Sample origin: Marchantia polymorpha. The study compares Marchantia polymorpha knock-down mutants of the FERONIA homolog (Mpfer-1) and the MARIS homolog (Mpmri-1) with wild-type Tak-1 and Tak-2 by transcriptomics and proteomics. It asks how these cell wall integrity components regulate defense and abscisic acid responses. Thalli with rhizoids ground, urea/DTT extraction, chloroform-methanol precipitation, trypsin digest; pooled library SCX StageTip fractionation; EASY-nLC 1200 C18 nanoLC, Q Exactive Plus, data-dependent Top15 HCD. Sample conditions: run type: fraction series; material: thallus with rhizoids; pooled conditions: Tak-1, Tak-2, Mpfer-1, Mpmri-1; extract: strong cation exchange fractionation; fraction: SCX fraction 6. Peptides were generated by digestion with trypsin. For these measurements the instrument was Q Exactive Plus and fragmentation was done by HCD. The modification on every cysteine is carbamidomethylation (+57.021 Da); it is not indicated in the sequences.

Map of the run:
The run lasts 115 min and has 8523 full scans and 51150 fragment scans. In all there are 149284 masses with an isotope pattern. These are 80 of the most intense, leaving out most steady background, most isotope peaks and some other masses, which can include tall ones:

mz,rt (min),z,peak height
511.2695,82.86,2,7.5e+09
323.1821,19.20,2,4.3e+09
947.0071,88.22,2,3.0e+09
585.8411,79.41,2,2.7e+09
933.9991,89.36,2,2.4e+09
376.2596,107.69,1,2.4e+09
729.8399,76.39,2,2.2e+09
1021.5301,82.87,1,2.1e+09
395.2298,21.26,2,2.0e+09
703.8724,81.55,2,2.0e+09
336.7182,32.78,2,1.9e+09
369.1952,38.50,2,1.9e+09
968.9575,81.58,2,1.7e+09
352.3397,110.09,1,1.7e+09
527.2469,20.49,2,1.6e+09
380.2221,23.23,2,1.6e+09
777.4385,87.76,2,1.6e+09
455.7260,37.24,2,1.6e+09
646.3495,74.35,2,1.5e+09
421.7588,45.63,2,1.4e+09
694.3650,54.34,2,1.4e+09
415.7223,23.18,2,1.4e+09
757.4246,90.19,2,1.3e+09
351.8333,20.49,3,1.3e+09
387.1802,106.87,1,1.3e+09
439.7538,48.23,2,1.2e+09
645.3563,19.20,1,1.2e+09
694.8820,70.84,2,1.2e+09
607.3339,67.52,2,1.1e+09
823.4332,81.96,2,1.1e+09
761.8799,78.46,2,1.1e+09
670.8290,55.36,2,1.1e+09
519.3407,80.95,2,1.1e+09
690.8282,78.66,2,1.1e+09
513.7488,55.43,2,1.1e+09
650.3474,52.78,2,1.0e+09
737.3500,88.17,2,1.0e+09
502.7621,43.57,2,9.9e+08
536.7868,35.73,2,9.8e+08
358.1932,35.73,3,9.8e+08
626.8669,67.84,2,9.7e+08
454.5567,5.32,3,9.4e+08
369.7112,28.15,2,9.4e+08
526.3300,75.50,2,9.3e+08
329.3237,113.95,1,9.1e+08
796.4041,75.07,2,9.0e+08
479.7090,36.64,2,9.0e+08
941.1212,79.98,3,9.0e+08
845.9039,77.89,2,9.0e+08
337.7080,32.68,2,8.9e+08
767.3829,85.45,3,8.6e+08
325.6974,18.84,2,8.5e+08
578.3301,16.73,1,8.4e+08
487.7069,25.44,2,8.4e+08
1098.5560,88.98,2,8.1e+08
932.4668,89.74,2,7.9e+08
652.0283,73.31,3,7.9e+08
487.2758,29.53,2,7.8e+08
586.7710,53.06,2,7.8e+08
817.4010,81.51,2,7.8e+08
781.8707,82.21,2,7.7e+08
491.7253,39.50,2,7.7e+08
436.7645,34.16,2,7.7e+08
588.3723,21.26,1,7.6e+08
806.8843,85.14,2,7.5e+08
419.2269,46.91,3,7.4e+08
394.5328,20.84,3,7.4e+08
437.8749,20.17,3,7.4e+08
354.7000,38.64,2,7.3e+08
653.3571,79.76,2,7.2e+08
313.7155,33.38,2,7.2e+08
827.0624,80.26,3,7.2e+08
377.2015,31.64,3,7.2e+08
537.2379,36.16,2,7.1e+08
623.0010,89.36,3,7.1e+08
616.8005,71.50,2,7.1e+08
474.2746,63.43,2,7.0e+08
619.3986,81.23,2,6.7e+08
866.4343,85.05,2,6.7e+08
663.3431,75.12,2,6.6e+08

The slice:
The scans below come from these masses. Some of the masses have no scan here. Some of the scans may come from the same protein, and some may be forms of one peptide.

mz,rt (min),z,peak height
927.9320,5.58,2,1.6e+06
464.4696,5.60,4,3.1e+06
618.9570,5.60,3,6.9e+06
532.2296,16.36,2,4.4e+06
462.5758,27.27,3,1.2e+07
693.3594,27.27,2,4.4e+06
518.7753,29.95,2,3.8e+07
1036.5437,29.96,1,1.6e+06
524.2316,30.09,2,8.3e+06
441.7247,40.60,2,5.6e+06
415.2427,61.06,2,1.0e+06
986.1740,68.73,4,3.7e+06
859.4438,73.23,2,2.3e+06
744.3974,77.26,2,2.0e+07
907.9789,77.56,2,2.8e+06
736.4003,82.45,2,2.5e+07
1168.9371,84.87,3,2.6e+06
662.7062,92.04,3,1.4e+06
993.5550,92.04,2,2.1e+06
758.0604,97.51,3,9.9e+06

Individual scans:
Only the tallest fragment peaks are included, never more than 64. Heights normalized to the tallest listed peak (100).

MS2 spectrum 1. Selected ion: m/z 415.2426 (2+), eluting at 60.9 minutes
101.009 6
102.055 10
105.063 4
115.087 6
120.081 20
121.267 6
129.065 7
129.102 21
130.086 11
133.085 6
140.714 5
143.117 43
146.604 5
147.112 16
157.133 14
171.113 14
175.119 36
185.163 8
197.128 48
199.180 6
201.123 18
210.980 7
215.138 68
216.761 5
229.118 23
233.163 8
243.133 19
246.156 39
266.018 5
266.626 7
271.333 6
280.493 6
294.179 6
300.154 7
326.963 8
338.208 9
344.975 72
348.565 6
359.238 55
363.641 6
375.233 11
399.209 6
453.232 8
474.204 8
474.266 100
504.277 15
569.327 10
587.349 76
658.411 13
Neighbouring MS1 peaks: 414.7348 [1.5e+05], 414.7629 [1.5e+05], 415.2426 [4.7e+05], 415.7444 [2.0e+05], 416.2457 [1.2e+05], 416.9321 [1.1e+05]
Interpreted peaks: 175.119 = y(1) +R, 246.156 = y(2) +A, 359.238 = y(3) +I, 474.266 = y(4) +D, 587.349 = y(5) +L, 294.179 = y(5)++, 243.133 = b(2) +EL, 338.208 = b(3)-H2O, 453.232 = b(4)-H2O, 102.055 = a(1), 215.138 = a(2), 201.123 = int(LD-CO), 229.118 = int(LD), 300.154 = int(DIA)
Best hit: ELLDIAR (0.85)
Protein: Uncharacterized protein (AXG93_3873s1210, A0A176VJH1)

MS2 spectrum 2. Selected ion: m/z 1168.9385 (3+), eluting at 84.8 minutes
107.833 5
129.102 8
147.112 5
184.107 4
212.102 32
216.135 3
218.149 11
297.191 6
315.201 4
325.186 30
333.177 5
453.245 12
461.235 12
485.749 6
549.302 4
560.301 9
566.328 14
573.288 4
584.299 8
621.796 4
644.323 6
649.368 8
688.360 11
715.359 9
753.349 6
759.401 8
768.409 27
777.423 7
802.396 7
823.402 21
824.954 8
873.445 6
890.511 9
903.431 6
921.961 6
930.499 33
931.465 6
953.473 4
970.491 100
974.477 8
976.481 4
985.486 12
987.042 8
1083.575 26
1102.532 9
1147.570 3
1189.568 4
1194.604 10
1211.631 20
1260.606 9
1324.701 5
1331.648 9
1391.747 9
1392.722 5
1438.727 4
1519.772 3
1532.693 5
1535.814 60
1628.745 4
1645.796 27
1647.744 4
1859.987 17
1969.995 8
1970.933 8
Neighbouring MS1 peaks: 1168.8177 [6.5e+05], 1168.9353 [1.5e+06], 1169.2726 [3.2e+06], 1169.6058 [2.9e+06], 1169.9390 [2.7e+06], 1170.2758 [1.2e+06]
Interpreted peaks: 147.112 = y(1) +K, 218.149 = y(2) +A, 333.177 = y(3) +D, 461.235 = y(4) +Q, 560.301 = y(5) +V, 688.360 = y(7) +GA, 759.401 = y(8) +A, 873.445 = y(9) +N, 970.491 = y(10) +P, 485.749 = y(10)++, 1083.575 = y(11) +L, 1211.631 = y(12) +Q, 1324.701 = y(13) +I, 1535.814 = y(15) +PN, 768.409 = y(15)++, 824.954 = y(16)++ +L, 1859.987 = y(18) +PN, 930.499 = y(18)++, 987.042 = y(19)++ +L, 216.135 = b(2) +SK, 315.201 = b(3) +V, 573.288 = b(5) +EE, 644.323 = b(6) +A, 715.359 = b(7) +A, 802.396 = b(8) +S, 903.431 = b(9) +T, 974.477 = b(10) +A, 1102.532 = b(11) +Q, 1189.568 = b(12) +S, 1260.606 = b(13) +A, 1331.648 = b(14) +A, 1532.693 = b(16) +SN, 1645.796 = b(17) +L, 823.402 = b(17)++, 1969.995 = b(20) +PNL, 985.486 = b(20)++, 1147.570 = b(23)++ +PNI, 129.102 = y(1)-H2O, 953.473 = y(10)-NH3, 1194.604 = y(12)-NH3, 297.191 = b(3)-H2O, 621.796 = b(13)-H2O++, 976.481 = b(20)-H2O++, 184.107 = int(PN-CO), 212.102 = int(PN), 325.186 = int(NLP), 453.245 = int(PNIQ), 566.328 = int(PNIQL), 649.368 = int(PNLPNI)
Best hit: SKVEEAASTAQSAASNLPNLPNIQLPNAGAVQDAK (0.99)
Protein: Uncharacterized protein (MARPO_0130s0011, A0A2R6W875)

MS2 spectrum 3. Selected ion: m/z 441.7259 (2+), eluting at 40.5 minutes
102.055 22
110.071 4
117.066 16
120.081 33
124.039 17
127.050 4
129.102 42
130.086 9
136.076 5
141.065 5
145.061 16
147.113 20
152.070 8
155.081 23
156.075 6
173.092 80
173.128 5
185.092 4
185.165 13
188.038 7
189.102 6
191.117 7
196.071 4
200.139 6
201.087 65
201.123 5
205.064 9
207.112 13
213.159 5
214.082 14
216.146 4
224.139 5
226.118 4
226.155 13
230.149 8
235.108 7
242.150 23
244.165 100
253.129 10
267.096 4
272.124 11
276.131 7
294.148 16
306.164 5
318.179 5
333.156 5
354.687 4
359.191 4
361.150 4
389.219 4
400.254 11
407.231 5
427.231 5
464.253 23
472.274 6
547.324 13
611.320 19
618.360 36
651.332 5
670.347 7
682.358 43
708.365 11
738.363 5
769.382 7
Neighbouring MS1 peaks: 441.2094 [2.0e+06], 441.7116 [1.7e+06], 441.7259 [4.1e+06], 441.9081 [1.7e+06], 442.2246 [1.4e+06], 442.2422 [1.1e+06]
Interpreted peaks: 147.113 = y(1) +K, 294.148 = y(2) +M(ox), 407.231 = y(3) +L, 464.253 = y(4) +G, 611.320 = y(5) +F, 306.164 = y(5)++, 682.358 = y(6) +A, 201.087 = b(2) +AE, 272.124 = b(3) +A, 129.102 = y(1)-H2O, 130.086 = y(1)-NH3, 230.149 = y(2)-CH4SO, 389.219 = y(3)-H2O, 400.254 = y(4)-CH4SO, 547.324 = y(5)-CH4SO, 618.360 = y(6)-CH4SO, 173.092 = a(2), 276.131 = int(AFG), 318.179 = int(FGL), 102.055 = immonium E, 120.081 = immonium F
Best hit: AEAFGLM(ox)K (0.90)
Protein: Glucose-1-phosphate adenylyltransferase (AXG93_4368s1940, A0A176VY49)

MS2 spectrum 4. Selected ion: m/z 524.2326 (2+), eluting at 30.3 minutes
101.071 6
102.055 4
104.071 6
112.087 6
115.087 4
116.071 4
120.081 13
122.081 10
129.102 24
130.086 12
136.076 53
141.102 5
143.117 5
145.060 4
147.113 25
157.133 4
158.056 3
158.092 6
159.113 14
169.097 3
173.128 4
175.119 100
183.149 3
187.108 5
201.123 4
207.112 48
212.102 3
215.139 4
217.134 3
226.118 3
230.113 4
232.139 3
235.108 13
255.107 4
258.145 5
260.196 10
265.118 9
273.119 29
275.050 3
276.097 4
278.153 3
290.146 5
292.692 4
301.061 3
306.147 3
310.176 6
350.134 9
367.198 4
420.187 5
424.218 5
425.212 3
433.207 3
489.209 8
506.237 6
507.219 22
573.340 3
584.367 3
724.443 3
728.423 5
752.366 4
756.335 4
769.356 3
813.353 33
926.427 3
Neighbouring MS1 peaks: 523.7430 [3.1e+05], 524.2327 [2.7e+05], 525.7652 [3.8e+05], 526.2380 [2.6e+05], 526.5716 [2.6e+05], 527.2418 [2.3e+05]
Interpreted peaks: 147.113 = y(1) +K, 310.176 = y(2) +Y, 367.198 = y(3) +G, 424.218 = y(4) +G, 756.335 = y(7) +SNM, 813.353 = y(8) +G, 235.108 = b(2) +AY, 129.102 = y(1)-H2O, 130.086 = y(1)-NH3, 207.112 = a(2), 136.076 = immonium Y
Best hit: AYGSNMGGYK (0.99)
Protein: Glucose-1-phosphate adenylyltransferase (AXG93_4368s1940, A0A176VY49)

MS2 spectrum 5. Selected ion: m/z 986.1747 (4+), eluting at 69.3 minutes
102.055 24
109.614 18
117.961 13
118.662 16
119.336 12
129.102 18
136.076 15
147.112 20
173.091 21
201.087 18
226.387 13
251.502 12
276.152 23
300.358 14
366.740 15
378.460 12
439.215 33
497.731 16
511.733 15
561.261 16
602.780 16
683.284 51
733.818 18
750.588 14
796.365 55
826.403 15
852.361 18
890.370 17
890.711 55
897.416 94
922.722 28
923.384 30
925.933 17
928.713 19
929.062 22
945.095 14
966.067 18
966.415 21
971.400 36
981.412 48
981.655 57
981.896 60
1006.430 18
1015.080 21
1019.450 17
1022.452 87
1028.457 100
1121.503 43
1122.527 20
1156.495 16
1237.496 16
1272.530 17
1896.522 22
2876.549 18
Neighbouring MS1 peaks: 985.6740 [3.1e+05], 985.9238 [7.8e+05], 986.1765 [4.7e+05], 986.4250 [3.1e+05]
Interpreted peaks: none made
Best hit: not identified

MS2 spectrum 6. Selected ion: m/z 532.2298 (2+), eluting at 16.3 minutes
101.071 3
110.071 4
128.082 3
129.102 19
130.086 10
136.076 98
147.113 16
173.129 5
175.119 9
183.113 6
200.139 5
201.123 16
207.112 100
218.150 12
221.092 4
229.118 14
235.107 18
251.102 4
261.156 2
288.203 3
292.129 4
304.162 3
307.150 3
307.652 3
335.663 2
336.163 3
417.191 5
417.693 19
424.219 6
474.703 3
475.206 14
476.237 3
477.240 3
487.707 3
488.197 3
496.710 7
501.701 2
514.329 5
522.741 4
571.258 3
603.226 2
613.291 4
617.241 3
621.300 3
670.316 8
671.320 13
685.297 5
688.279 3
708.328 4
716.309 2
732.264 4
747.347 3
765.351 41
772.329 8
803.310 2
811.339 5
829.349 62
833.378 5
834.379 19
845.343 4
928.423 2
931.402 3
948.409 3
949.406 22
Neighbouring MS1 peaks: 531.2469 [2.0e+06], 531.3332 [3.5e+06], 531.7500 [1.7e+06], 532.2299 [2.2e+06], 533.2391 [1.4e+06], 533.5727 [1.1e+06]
Relative to scan 4, the neutral mass is about 15.99 Da heavier. Recurring here: scan 4's b(2), y(1) and y(4). Moved by the same mass: scan 4's y(7) to 772.329, y(8) to 829.349.
Interpreted peaks: 147.113 = y(1) +K, 424.219 = y(4) +GGY, 571.258 = y(5) +M(ox), 685.297 = y(6) +N, 772.329 = y(7) +S, 829.349 = y(8) +G, 496.710 = y(9)++ +Y, 235.107 = b(2) +AY, 292.129 = b(3) +G, 129.102 = y(1)-H2O, 130.086 = y(1)-NH3, 621.300 = y(6)-CH4SO, 708.328 = y(7)-CH4SO, 765.351 = y(8)-CH4SO, 811.339 = y(8)-H2O, 487.707 = y(9)-H2O++, 488.197 = y(9)-NH3++, 207.112 = a(2), 221.092 = int(YG), 136.076 = immonium Y
Best hit: AYGSNM(ox)GGYK (0.99)
Protein: Glucose-1-phosphate adenylyltransferase (AXG93_4368s1940, A0A176VY49)
Probably co-isolated: IDYGHEEAK/2 at m/z 531.25, with 218.150 = y(2), 229.118 = b(2), 476.237 = y(4), 613.291 = y(5), 670.316 = y(6), 833.378 = y(7), 948.409 = y(8)

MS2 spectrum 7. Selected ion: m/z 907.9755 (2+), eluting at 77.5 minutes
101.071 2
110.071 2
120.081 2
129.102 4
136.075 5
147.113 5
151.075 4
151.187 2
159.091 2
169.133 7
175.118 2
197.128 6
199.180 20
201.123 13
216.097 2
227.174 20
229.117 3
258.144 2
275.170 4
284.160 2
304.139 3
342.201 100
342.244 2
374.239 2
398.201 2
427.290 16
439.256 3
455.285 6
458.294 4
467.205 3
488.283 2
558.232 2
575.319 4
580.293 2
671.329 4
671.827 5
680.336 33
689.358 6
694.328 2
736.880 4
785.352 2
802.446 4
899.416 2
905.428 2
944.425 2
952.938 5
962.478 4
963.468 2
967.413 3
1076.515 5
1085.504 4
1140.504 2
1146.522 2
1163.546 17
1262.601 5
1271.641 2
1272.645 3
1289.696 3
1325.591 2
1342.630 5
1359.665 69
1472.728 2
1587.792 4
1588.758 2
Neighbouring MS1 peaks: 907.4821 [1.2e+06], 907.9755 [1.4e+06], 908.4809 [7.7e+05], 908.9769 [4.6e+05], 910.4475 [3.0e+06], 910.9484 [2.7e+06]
Interpreted peaks: 147.113 = y(1) +K, 275.170 = y(2) +Q, 374.239 = y(3) +V, 488.283 = y(4) +N, 575.319 = y(5) +S, 689.358 = y(6) +N, 802.446 = y(7) +I, 962.478 = y(8) +C, 1076.515 = y(9) +N, 1163.546 = y(10) +S, 1262.601 = y(11) +V, 1359.665 = y(12) +P, 680.336 = y(12)++, 1472.728 = y(13) +I, 736.880 = y(13)++, 1587.792 = y(14) +D, 227.174 = b(2) +LI, 342.201 = b(3) +D, 455.285 = b(4) +I, 129.102 = y(1)-H2O, 258.144 = y(2)-NH3, 1146.522 = y(10)-NH3, 1342.630 = y(12)-NH3, 671.329 = y(12)-H2O++, 671.827 = y(12)-NH3++, 199.180 = a(2), 427.290 = a(4), 169.133 = int(PV-CO), 197.128 = int(PV), 201.123 = int(ID-CO), 229.117 = int(ID), 284.160 = int(PVS), 398.201 = int(PVSN), 439.256 = int(IDIP), 558.232 = int(PVSNC), 101.071 = immonium Q
Best hit: LIDIPVSNCINSNVQK picked at isotope +1 (0.99)
Protein: Glucose-1-phosphate adenylyltransferase (AXG93_4368s1940, A0A176VY49)

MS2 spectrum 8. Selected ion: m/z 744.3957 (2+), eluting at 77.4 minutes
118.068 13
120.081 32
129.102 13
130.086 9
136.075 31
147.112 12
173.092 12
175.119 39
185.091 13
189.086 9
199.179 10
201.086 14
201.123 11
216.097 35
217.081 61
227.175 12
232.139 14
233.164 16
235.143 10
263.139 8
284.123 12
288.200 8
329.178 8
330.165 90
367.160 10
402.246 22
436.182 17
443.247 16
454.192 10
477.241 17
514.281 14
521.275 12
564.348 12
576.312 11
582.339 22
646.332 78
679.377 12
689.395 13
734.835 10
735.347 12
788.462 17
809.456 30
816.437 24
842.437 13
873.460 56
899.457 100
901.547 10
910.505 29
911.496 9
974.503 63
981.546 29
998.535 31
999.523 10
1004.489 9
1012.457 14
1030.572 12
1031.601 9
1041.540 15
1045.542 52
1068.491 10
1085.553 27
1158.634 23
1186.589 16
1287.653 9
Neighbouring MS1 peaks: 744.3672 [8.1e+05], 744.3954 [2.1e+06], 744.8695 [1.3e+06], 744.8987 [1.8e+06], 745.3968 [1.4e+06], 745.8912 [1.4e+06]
Interpreted peaks: 175.119 = y(1) +R, 232.139 = y(2) +G, 402.246 = y(4) +GI, 646.332 = y(6) +PM(ox), 816.437 = y(8) +GI, 873.460 = y(9) +G, 974.503 = y(10) +T, 1045.542 = y(11) +A, 1158.634 = y(12) +L, 217.081 = b(2) +SE, 330.165 = b(3) +L, 443.247 = b(4) +L, 514.281 = b(5) +A, 809.456 = y(9)-CH4SO, 910.505 = y(10)-CH4SO, 981.546 = y(11)-CH4SO, 189.086 = a(2), 173.092 = int(AT), 199.179 = int(LL-CO), 216.097 = int(TGG), 227.175 = int(LL), 329.178 = int(TGGI)
Best hit: SELLATGGIPM(ox)GIGR (0.99)
Protein: Glucose-1-phosphate adenylyltransferase (AXG93_4368s1940, A0A176VY49)

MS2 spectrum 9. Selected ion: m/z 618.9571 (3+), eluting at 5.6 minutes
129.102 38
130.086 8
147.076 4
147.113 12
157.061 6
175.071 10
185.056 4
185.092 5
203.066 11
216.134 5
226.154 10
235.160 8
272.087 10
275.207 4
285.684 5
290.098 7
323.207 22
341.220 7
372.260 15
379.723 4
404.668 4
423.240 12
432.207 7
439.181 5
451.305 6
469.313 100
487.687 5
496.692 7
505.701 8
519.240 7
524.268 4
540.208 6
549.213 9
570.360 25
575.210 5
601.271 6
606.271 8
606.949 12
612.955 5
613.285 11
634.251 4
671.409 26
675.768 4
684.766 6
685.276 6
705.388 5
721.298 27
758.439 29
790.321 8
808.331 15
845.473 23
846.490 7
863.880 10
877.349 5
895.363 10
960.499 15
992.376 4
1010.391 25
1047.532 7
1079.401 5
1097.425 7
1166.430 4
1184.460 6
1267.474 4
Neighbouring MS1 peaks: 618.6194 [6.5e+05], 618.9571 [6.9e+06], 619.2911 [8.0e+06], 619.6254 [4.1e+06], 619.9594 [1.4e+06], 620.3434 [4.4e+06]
Interpreted peaks: 147.113 = y(1) +K, 275.207 = y(2) +K, 372.260 = y(3) +P, 469.313 = y(4) +P, 235.160 = y(4)++, 570.360 = y(5) +T, 285.684 = y(5)++, 671.409 = y(6) +T, 758.439 = y(7) +S, 379.723 = y(7)++, 845.473 = y(8) +S, 423.240 = y(8)++, 960.499 = y(9) +D, 1047.532 = y(10) +S, 524.268 = y(10)++, 863.880 = y(17)++, 216.134 = b(2) +KS, 432.207 = b(4) +SE, 519.240 = b(5) +S, 606.271 = b(6) +S, 721.298 = b(7) +D, 808.331 = b(8) +S, 404.668 = b(8)++, 895.363 = b(9) +S, 1010.391 = b(10) +D, 505.701 = b(10)++, 1097.425 = b(11) +S, 549.213 = b(11)++, 1184.460 = b(12) +S, 129.102 = y(1)-H2O, 130.086 = y(1)-NH3, 451.305 = y(4)-H2O, 790.321 = b(8)-H2O, 877.349 = b(9)-H2O, 439.181 = b(9)-H2O++, 992.376 = b(10)-H2O, 496.692 = b(10)-H2O++, 540.208 = b(11)-H2O++, 634.251 = b(13)-H2O++, 684.766 = b(14)-H2O++, 612.955 = p-H2O+++, 613.285 = p-NH3+++, 147.076 = int(SS-CO), 157.061 = int(SS-H2O), 175.071 = int(SS), 185.056 = int(SD-H2O), 203.066 = int(SD), 226.154 = int(PK), 272.087 = int(SSD-H2O), 290.098 = int(SSD), 323.207 = int(PPK)
Best hit: KSSESSDSSDSSTTPPKK (0.99)
Protein: Thioesterase domain-containing protein (Mp_3g24310, A0AAF6B4A4)

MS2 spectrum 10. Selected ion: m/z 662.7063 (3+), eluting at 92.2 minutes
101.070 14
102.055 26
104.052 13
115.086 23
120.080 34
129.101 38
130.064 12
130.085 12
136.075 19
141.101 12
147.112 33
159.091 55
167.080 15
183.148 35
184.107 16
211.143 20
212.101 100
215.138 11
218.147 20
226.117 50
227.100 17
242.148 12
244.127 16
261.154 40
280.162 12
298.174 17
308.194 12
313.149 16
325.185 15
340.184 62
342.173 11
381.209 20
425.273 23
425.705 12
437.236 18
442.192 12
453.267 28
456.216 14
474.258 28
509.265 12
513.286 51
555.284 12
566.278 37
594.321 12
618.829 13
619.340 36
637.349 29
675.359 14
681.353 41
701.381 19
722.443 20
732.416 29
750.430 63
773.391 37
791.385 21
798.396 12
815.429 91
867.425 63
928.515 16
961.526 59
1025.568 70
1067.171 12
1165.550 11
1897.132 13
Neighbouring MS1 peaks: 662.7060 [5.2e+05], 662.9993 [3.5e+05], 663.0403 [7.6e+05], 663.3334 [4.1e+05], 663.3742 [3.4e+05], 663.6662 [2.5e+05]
Interpreted peaks: 147.112 = y(1) +K, 261.154 = y(2) +N, 474.258 = y(4) +NV, 701.381 = y(6) +NL, 815.429 = y(7) +N, 928.515 = y(8) +L, 1025.568 = y(9) +P, 513.286 = y(9)++, 618.829 = y(11)++ +PN, 211.143 = b(2) +LP, 340.184 = b(3) +E, 453.267 = b(4) +I, 637.349 = b(6) +PS, 750.430 = b(7) +I, 961.526 = b(9) +PN, 129.101 = y(1)-H2O, 130.085 = y(1)-NH3, 244.127 = y(2)-NH3, 798.396 = y(7)-NH3, 619.340 = b(6)-H2O, 732.416 = b(7)-H2O, 183.148 = a(2), 425.273 = a(4), 722.443 = a(7), 184.107 = int(PN-CO), 212.101 = int(PN), 227.100 = int(PE), 280.162 = int(IPS-H2O), 298.174 = int(IPS), 325.185 = int(IPN), 342.173 = int(LNN), 437.236 = int(PEIP), 456.216 = int(NNLN), 509.265 = int(PSIPN), 102.055 = immonium E
Best hit: LPEIPSIPNPLNNLNVNK (0.99)
Protein: Uncharacterized protein (MARPO_0130s0011, A0A2R6W875)
Probably co-isolated: ESPQPPLEELWSNVYAK/3 at m/z 663.00, with 218.147 = y(2), 381.209 = y(3), 442.192 = b(4), 594.321 = y(5), 681.353 = y(6), 867.425 = y(7)

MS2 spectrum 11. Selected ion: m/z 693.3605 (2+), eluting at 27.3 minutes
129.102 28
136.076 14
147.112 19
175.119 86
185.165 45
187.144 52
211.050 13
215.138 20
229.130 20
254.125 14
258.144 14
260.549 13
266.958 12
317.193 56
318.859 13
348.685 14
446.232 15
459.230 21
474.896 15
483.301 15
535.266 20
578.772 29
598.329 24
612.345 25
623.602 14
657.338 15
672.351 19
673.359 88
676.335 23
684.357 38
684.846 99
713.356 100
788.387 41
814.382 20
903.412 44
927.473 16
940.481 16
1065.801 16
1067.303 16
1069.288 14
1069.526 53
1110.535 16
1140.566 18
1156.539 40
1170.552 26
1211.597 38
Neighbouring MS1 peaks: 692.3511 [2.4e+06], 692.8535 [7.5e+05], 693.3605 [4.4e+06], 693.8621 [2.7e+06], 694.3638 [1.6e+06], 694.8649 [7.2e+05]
Interpreted peaks: 175.119 = y(1) +R, 317.193 = y(3) +AA, 446.232 = y(4) +E, 673.359 = y(6) +VQ, 788.387 = y(7) +D, 903.412 = y(8) +D, 483.301 = b(4), 598.329 = b(5) +D, 713.356 = b(6) +D, 940.481 = b(8) +VQ, 1069.526 = b(9) +E, 535.266 = b(9)++, 1140.566 = b(10) +A, 1211.597 = b(11) +A, 229.130 = y(2)-NH3, 1156.539 = y(10)-NH3, 578.772 = y(10)-NH3++, 185.165 = a(2), 684.357 = p-H2O++, 684.846 = p-NH3++
Best hit: IVNRDDVQEAAR (0.99)
Protein: Glucose-1-phosphate adenylyltransferase (AXG93_4368s1940, A0A176VY49)

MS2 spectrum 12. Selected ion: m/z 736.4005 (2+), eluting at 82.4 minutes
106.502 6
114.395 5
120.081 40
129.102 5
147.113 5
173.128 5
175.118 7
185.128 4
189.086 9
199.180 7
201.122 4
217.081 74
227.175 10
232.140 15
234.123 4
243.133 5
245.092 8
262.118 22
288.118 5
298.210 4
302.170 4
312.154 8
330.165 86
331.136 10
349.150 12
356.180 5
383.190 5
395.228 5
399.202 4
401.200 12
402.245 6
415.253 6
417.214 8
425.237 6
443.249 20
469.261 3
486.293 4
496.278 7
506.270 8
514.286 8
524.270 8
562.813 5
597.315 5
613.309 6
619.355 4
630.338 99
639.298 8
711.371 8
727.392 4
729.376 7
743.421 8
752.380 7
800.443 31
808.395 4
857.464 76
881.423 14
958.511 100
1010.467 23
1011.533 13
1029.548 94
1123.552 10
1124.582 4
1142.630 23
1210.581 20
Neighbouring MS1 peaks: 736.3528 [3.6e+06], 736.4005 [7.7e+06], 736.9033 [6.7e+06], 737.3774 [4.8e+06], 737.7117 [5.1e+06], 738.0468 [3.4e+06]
Relative to scan 8, this peptide measures about 15.99 Da lighter. Recurring here: scan 8's b(2), b(3), b(4), b(5), y(1), y(2) and y(4). Moved by the same mass: that scan's y(6) to 630.338, y(8) to 800.443, y(9) to 857.464, y(10) to 958.511, y(11) to 1029.548.
Interpreted peaks: 175.118 = y(1) +R, 232.140 = y(2) +G, 402.245 = y(4) +GI, 630.338 = y(6) +PM, 743.421 = y(7) +I, 800.443 = y(8) +G, 857.464 = y(9) +G, 958.511 = y(10) +T, 1029.548 = y(11) +A, 1142.630 = y(12) +L, 217.081 = b(2) +SE, 330.165 = b(3) +L, 443.249 = b(4) +L, 514.286 = b(5) +A, 729.376 = b(8) +TGG, 613.309 = y(6)-NH3, 1011.533 = y(11)-H2O, 506.270 = y(11)-H2O++, 562.813 = y(12)-H2O++, 619.355 = y(13)-H2O++, 312.154 = b(3)-H2O, 425.237 = b(4)-H2O, 496.278 = b(5)-H2O, 711.371 = b(8)-H2O, 189.086 = a(2), 302.170 = a(3), 415.253 = a(4), 486.293 = a(5), 727.392 = p-H2O++, 185.128 = int(LA), 199.180 = int(LL-CO), 227.175 = int(LL), 243.133 = int(EL), 298.210 = int(LLA), 399.202 = int(GIPM)
Best hit: SELLATGGIPMGIGR (0.99)
Protein: Glucose-1-phosphate adenylyltransferase (AXG93_4368s1940, A0A176VY49)

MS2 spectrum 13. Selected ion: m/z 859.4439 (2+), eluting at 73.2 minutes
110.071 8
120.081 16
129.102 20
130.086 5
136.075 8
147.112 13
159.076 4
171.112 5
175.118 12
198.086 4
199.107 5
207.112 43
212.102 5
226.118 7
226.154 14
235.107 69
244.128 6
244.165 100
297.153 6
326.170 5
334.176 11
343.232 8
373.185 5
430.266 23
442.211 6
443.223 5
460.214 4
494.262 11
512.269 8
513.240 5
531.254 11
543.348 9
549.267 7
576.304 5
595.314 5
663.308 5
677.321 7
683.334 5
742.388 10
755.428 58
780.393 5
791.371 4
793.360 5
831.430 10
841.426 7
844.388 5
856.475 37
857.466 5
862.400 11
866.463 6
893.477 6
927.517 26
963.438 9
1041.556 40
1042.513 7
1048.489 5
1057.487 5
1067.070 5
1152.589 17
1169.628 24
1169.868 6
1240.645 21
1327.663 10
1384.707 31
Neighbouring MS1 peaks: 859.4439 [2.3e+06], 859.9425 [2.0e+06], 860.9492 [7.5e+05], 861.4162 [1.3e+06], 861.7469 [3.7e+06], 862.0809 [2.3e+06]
Interpreted peaks: 147.112 = y(1) +K, 244.165 = y(2) +P, 343.232 = y(3) +V, 430.266 = y(4) +S, 543.348 = y(5) +I, 755.428 = y(7) +PD, 856.475 = y(8) +T, 927.517 = y(9) +A, 1041.556 = y(10) +N, 1169.628 = y(11) +Q, 1240.645 = y(12) +A, 1327.663 = y(13) +S, 1384.707 = y(14) +G, 742.388 = y(15)++ +V, 235.107 = b(2) +SF, 334.176 = b(3) +V, 549.267 = b(6) +GSA, 677.321 = b(7) +Q, 791.371 = b(8) +N, 862.400 = b(9) +A, 963.438 = b(10) +T, 129.102 = y(1)-H2O, 130.086 = y(1)-NH3, 226.154 = y(2)-H2O, 512.269 = y(10)-H2O++, 1152.589 = y(11)-NH3, 576.304 = y(11)-H2O++, 373.185 = b(4)-H2O, 460.214 = b(5)-H2O, 531.254 = b(6)-H2O, 844.388 = b(9)-H2O, 207.112 = a(2), 159.076 = int(SA), 171.112 = int(TP-CO), 199.107 = int(TP), 226.118 = int(VGS-H2O), 244.128 = int(VGS), 326.170 = int(PDI), 120.081 = immonium F
Best hit: SFVGSAQNATPDISVPK (0.99)
Protein: Uncharacterized protein (MARPO_0130s0011, A0A2R6W875)

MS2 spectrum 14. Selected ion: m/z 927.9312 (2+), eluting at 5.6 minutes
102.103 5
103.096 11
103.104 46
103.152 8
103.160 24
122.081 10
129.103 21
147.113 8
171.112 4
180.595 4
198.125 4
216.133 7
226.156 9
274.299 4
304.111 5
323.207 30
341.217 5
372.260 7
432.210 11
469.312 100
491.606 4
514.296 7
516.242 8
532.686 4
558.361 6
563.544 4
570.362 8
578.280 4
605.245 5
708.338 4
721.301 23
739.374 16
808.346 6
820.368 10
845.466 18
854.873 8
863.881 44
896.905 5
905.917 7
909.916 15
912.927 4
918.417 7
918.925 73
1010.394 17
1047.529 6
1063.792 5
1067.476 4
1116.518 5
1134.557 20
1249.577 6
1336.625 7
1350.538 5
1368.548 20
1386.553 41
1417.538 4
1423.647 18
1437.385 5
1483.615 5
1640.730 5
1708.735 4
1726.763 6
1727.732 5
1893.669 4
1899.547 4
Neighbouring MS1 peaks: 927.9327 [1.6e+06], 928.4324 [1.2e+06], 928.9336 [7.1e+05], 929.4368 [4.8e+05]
Same neutral mass as scan 9, at another charge and at about the same time. Shared peaks include that scan's b(10), y(1), y(3), y(4), y(5), y(8), y(10) and y(17)++.
Interpreted peaks: 147.113 = y(1) +K, 372.260 = y(3) +PK, 469.312 = y(4) +P, 570.362 = y(5) +T, 845.466 = y(8) +SST, 1047.529 = y(10) +SD, 1134.557 = y(11) +S, 1249.577 = y(12) +D, 1336.625 = y(13) +S, 1423.647 = y(14) +S, 820.368 = y(16)++ +SE, 1726.763 = y(17) +S, 863.881 = y(17)++, 216.133 = b(2) +KS, 432.210 = b(4) +SE, 721.301 = b(7) +SSD, 808.346 = b(8) +S, 1010.394 = b(10) +SD, 1386.553 = b(14), 1483.615 = b(15) +P, 1708.735 = b(17) +PK, 854.873 = b(17)++, 129.103 = y(1)-H2O, 198.125 = b(2)-H2O, 1368.548 = b(14)-H2O, 918.925 = p-H2O++, 226.156 = int(PK), 323.207 = int(PPK)
Best hit: KSSESSDSSDSSTTPPKK (0.99)
Protein: Thioesterase domain-containing protein (Mp_3g24310, A0AAF6B4A4)

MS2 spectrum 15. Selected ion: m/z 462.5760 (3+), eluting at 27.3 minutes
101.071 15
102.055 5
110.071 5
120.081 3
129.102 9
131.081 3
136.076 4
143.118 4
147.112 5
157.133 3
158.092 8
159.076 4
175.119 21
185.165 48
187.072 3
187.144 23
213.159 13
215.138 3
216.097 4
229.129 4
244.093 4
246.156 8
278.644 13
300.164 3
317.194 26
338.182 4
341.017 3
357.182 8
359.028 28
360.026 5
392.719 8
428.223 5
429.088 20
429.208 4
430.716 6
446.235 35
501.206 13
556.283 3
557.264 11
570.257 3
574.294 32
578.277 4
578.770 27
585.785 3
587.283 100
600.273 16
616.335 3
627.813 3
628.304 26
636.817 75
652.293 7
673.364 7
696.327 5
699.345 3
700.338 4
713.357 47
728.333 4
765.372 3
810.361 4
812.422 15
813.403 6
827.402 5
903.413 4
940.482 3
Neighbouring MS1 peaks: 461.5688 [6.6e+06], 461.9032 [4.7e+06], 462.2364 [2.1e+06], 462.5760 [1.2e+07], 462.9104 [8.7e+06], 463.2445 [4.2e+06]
Same neutral mass as scan 11, in a different charge state and at about the same time. Shared peaks include scan 11's b(6), b(8), y(1), y(3), y(4), y(6) and y(8).
Interpreted peaks: 175.119 = y(1) +R, 246.156 = y(2) +A, 317.194 = y(3) +A, 446.235 = y(4) +E, 574.294 = y(5) +Q, 673.364 = y(6) +V, 903.413 = y(8) +DD, 587.283 = y(10)++ +NR, 636.817 = y(11)++ +V, 213.159 = b(2) +IV, 713.357 = b(6), 357.182 = b(6)++, 812.422 = b(7) +V, 940.482 = b(8) +Q, 158.092 = y(1)-NH3, 229.129 = y(2)-NH3, 300.164 = y(3)-NH3, 428.223 = y(4)-H2O, 429.208 = y(4)-NH3, 556.283 = y(5)-H2O, 557.264 = y(5)-NH3, 278.644 = y(5)-H2O++, 578.277 = y(10)-H2O++, 578.770 = y(10)-NH3++, 627.813 = y(11)-H2O++, 628.304 = y(11)-NH3++, 696.327 = b(6)-NH3, 185.165 = a(2), 501.206 = int(NRDD), 101.071 = immonium Q, 102.055 = immonium E
Best hit: IVNRDDVQEAAR (0.99)
Protein: Glucose-1-phosphate adenylyltransferase (AXG93_4368s1940, A0A176VY49)

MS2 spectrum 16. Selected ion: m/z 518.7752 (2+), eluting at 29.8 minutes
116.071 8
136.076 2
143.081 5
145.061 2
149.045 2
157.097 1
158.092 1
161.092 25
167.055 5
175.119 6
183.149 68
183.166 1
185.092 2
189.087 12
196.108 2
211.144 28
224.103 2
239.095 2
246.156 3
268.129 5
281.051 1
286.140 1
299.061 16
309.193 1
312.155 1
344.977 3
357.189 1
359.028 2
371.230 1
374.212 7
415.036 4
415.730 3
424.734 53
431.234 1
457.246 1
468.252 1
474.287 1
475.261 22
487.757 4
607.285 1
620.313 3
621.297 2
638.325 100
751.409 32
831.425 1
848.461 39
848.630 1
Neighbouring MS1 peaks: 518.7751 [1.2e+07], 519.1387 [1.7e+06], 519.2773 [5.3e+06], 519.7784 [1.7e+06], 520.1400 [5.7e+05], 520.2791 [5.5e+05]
Interpreted peaks: 175.119 = y(1) +R, 246.156 = y(2) +A, 374.212 = y(3) +Q, 475.261 = y(4) +T, 638.325 = y(5) +Y, 751.409 = y(6) +I, 848.461 = y(7) +P, 424.734 = y(7)++, 468.252 = y(8)++ +S, 189.087 = b(2) +TS, 286.140 = b(3) +P, 158.092 = y(1)-NH3, 357.189 = y(3)-NH3, 620.313 = y(5)-H2O, 621.297 = y(5)-NH3, 415.730 = y(7)-H2O++, 268.129 = b(3)-H2O, 161.092 = a(2), 157.097 = int(SP-CO), 183.149 = int(PI-CO), 185.092 = int(SP), 211.144 = int(PI), 136.076 = immonium Y
Best hit: TSPIYTQAR (0.99)
Protein: Glucose-1-phosphate adenylyltransferase (AXG93_4368s1940, A0A176VY49)

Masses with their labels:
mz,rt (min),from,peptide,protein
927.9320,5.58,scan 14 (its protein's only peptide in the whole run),KSSESSDSSDSSTTPPKK,Thioesterase domain-containing protein (A0AAF6B4A4) (rests on one peptide)
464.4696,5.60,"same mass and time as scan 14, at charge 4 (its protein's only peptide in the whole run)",KSSESSDSSDSSTTPPKK,Thioesterase domain-containing protein (A0AAF6B4A4) (rests on one peptide)
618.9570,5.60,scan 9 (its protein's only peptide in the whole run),KSSESSDSSDSSTTPPKK,Thioesterase domain-containing protein (A0AAF6B4A4) (rests on one peptide)
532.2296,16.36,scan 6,AYGSNM(ox)GGYK,Glucose-1-phosphate adenylyltransferase (A0A176VY49)
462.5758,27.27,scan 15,IVNRDDVQEAAR,Glucose-1-phosphate adenylyltransferase (A0A176VY49)
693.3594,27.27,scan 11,IVNRDDVQEAAR,Glucose-1-phosphate adenylyltransferase (A0A176VY49)
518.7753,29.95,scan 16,TSPIYTQAR,Glucose-1-phosphate adenylyltransferase (A0A176VY49)
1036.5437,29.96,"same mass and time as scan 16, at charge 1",TSPIYTQAR,Glucose-1-phosphate adenylyltransferase (A0A176VY49)
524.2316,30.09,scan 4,AYGSNMGGYK,Glucose-1-phosphate adenylyltransferase (A0A176VY49)
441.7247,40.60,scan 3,AEAFGLM(ox)K,Glucose-1-phosphate adenylyltransferase (A0A176VY49)
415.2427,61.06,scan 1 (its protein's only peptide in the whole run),ELLDIAR,Uncharacterized protein (A0A176VJH1) (rests on one peptide)
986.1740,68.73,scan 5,unknown,-
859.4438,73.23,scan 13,SFVGSAQNATPDISVPK,Uncharacterized protein (A0A2R6W875)
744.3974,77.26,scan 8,SELLATGGIPM(ox)GIGR,Glucose-1-phosphate adenylyltransferase (A0A176VY49)
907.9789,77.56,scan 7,LIDIPVSNCINSNVQK picked at isotope +1,Glucose-1-phosphate adenylyltransferase (A0A176VY49)
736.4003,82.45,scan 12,SELLATGGIPMGIGR,Glucose-1-phosphate adenylyltransferase (A0A176VY49)
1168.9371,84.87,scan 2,SKVEEAASTAQSAASNLPNLPNIQLPNAGAVQDAK,Uncharacterized protein (A0A2R6W875)
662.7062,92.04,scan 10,LPEIPSIPNPLNNLNVNK,Uncharacterized protein (A0A2R6W875)
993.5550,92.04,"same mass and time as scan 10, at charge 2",LPEIPSIPNPLNNLNVNK,Uncharacterized protein (A0A2R6W875)
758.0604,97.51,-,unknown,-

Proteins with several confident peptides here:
- Scans 2, 10 and 13: 3 peptides of Uncharacterized protein (MARPO_0130s0011, A0A2R6W875). These scans cover residues 97-131 and 253-287 of its 371 residues.
- Scans 3, 4, 6, 7, 8, 11, 12, 15 and 16: 6 peptides of Glucose-1-phosphate adenylyltransferase (AXG93_4368s1940, A0A176VY49). These scans cover residues 271-286, 305-314, 395-402, 525-533, 596-610 and 631-642 of its 668 residues.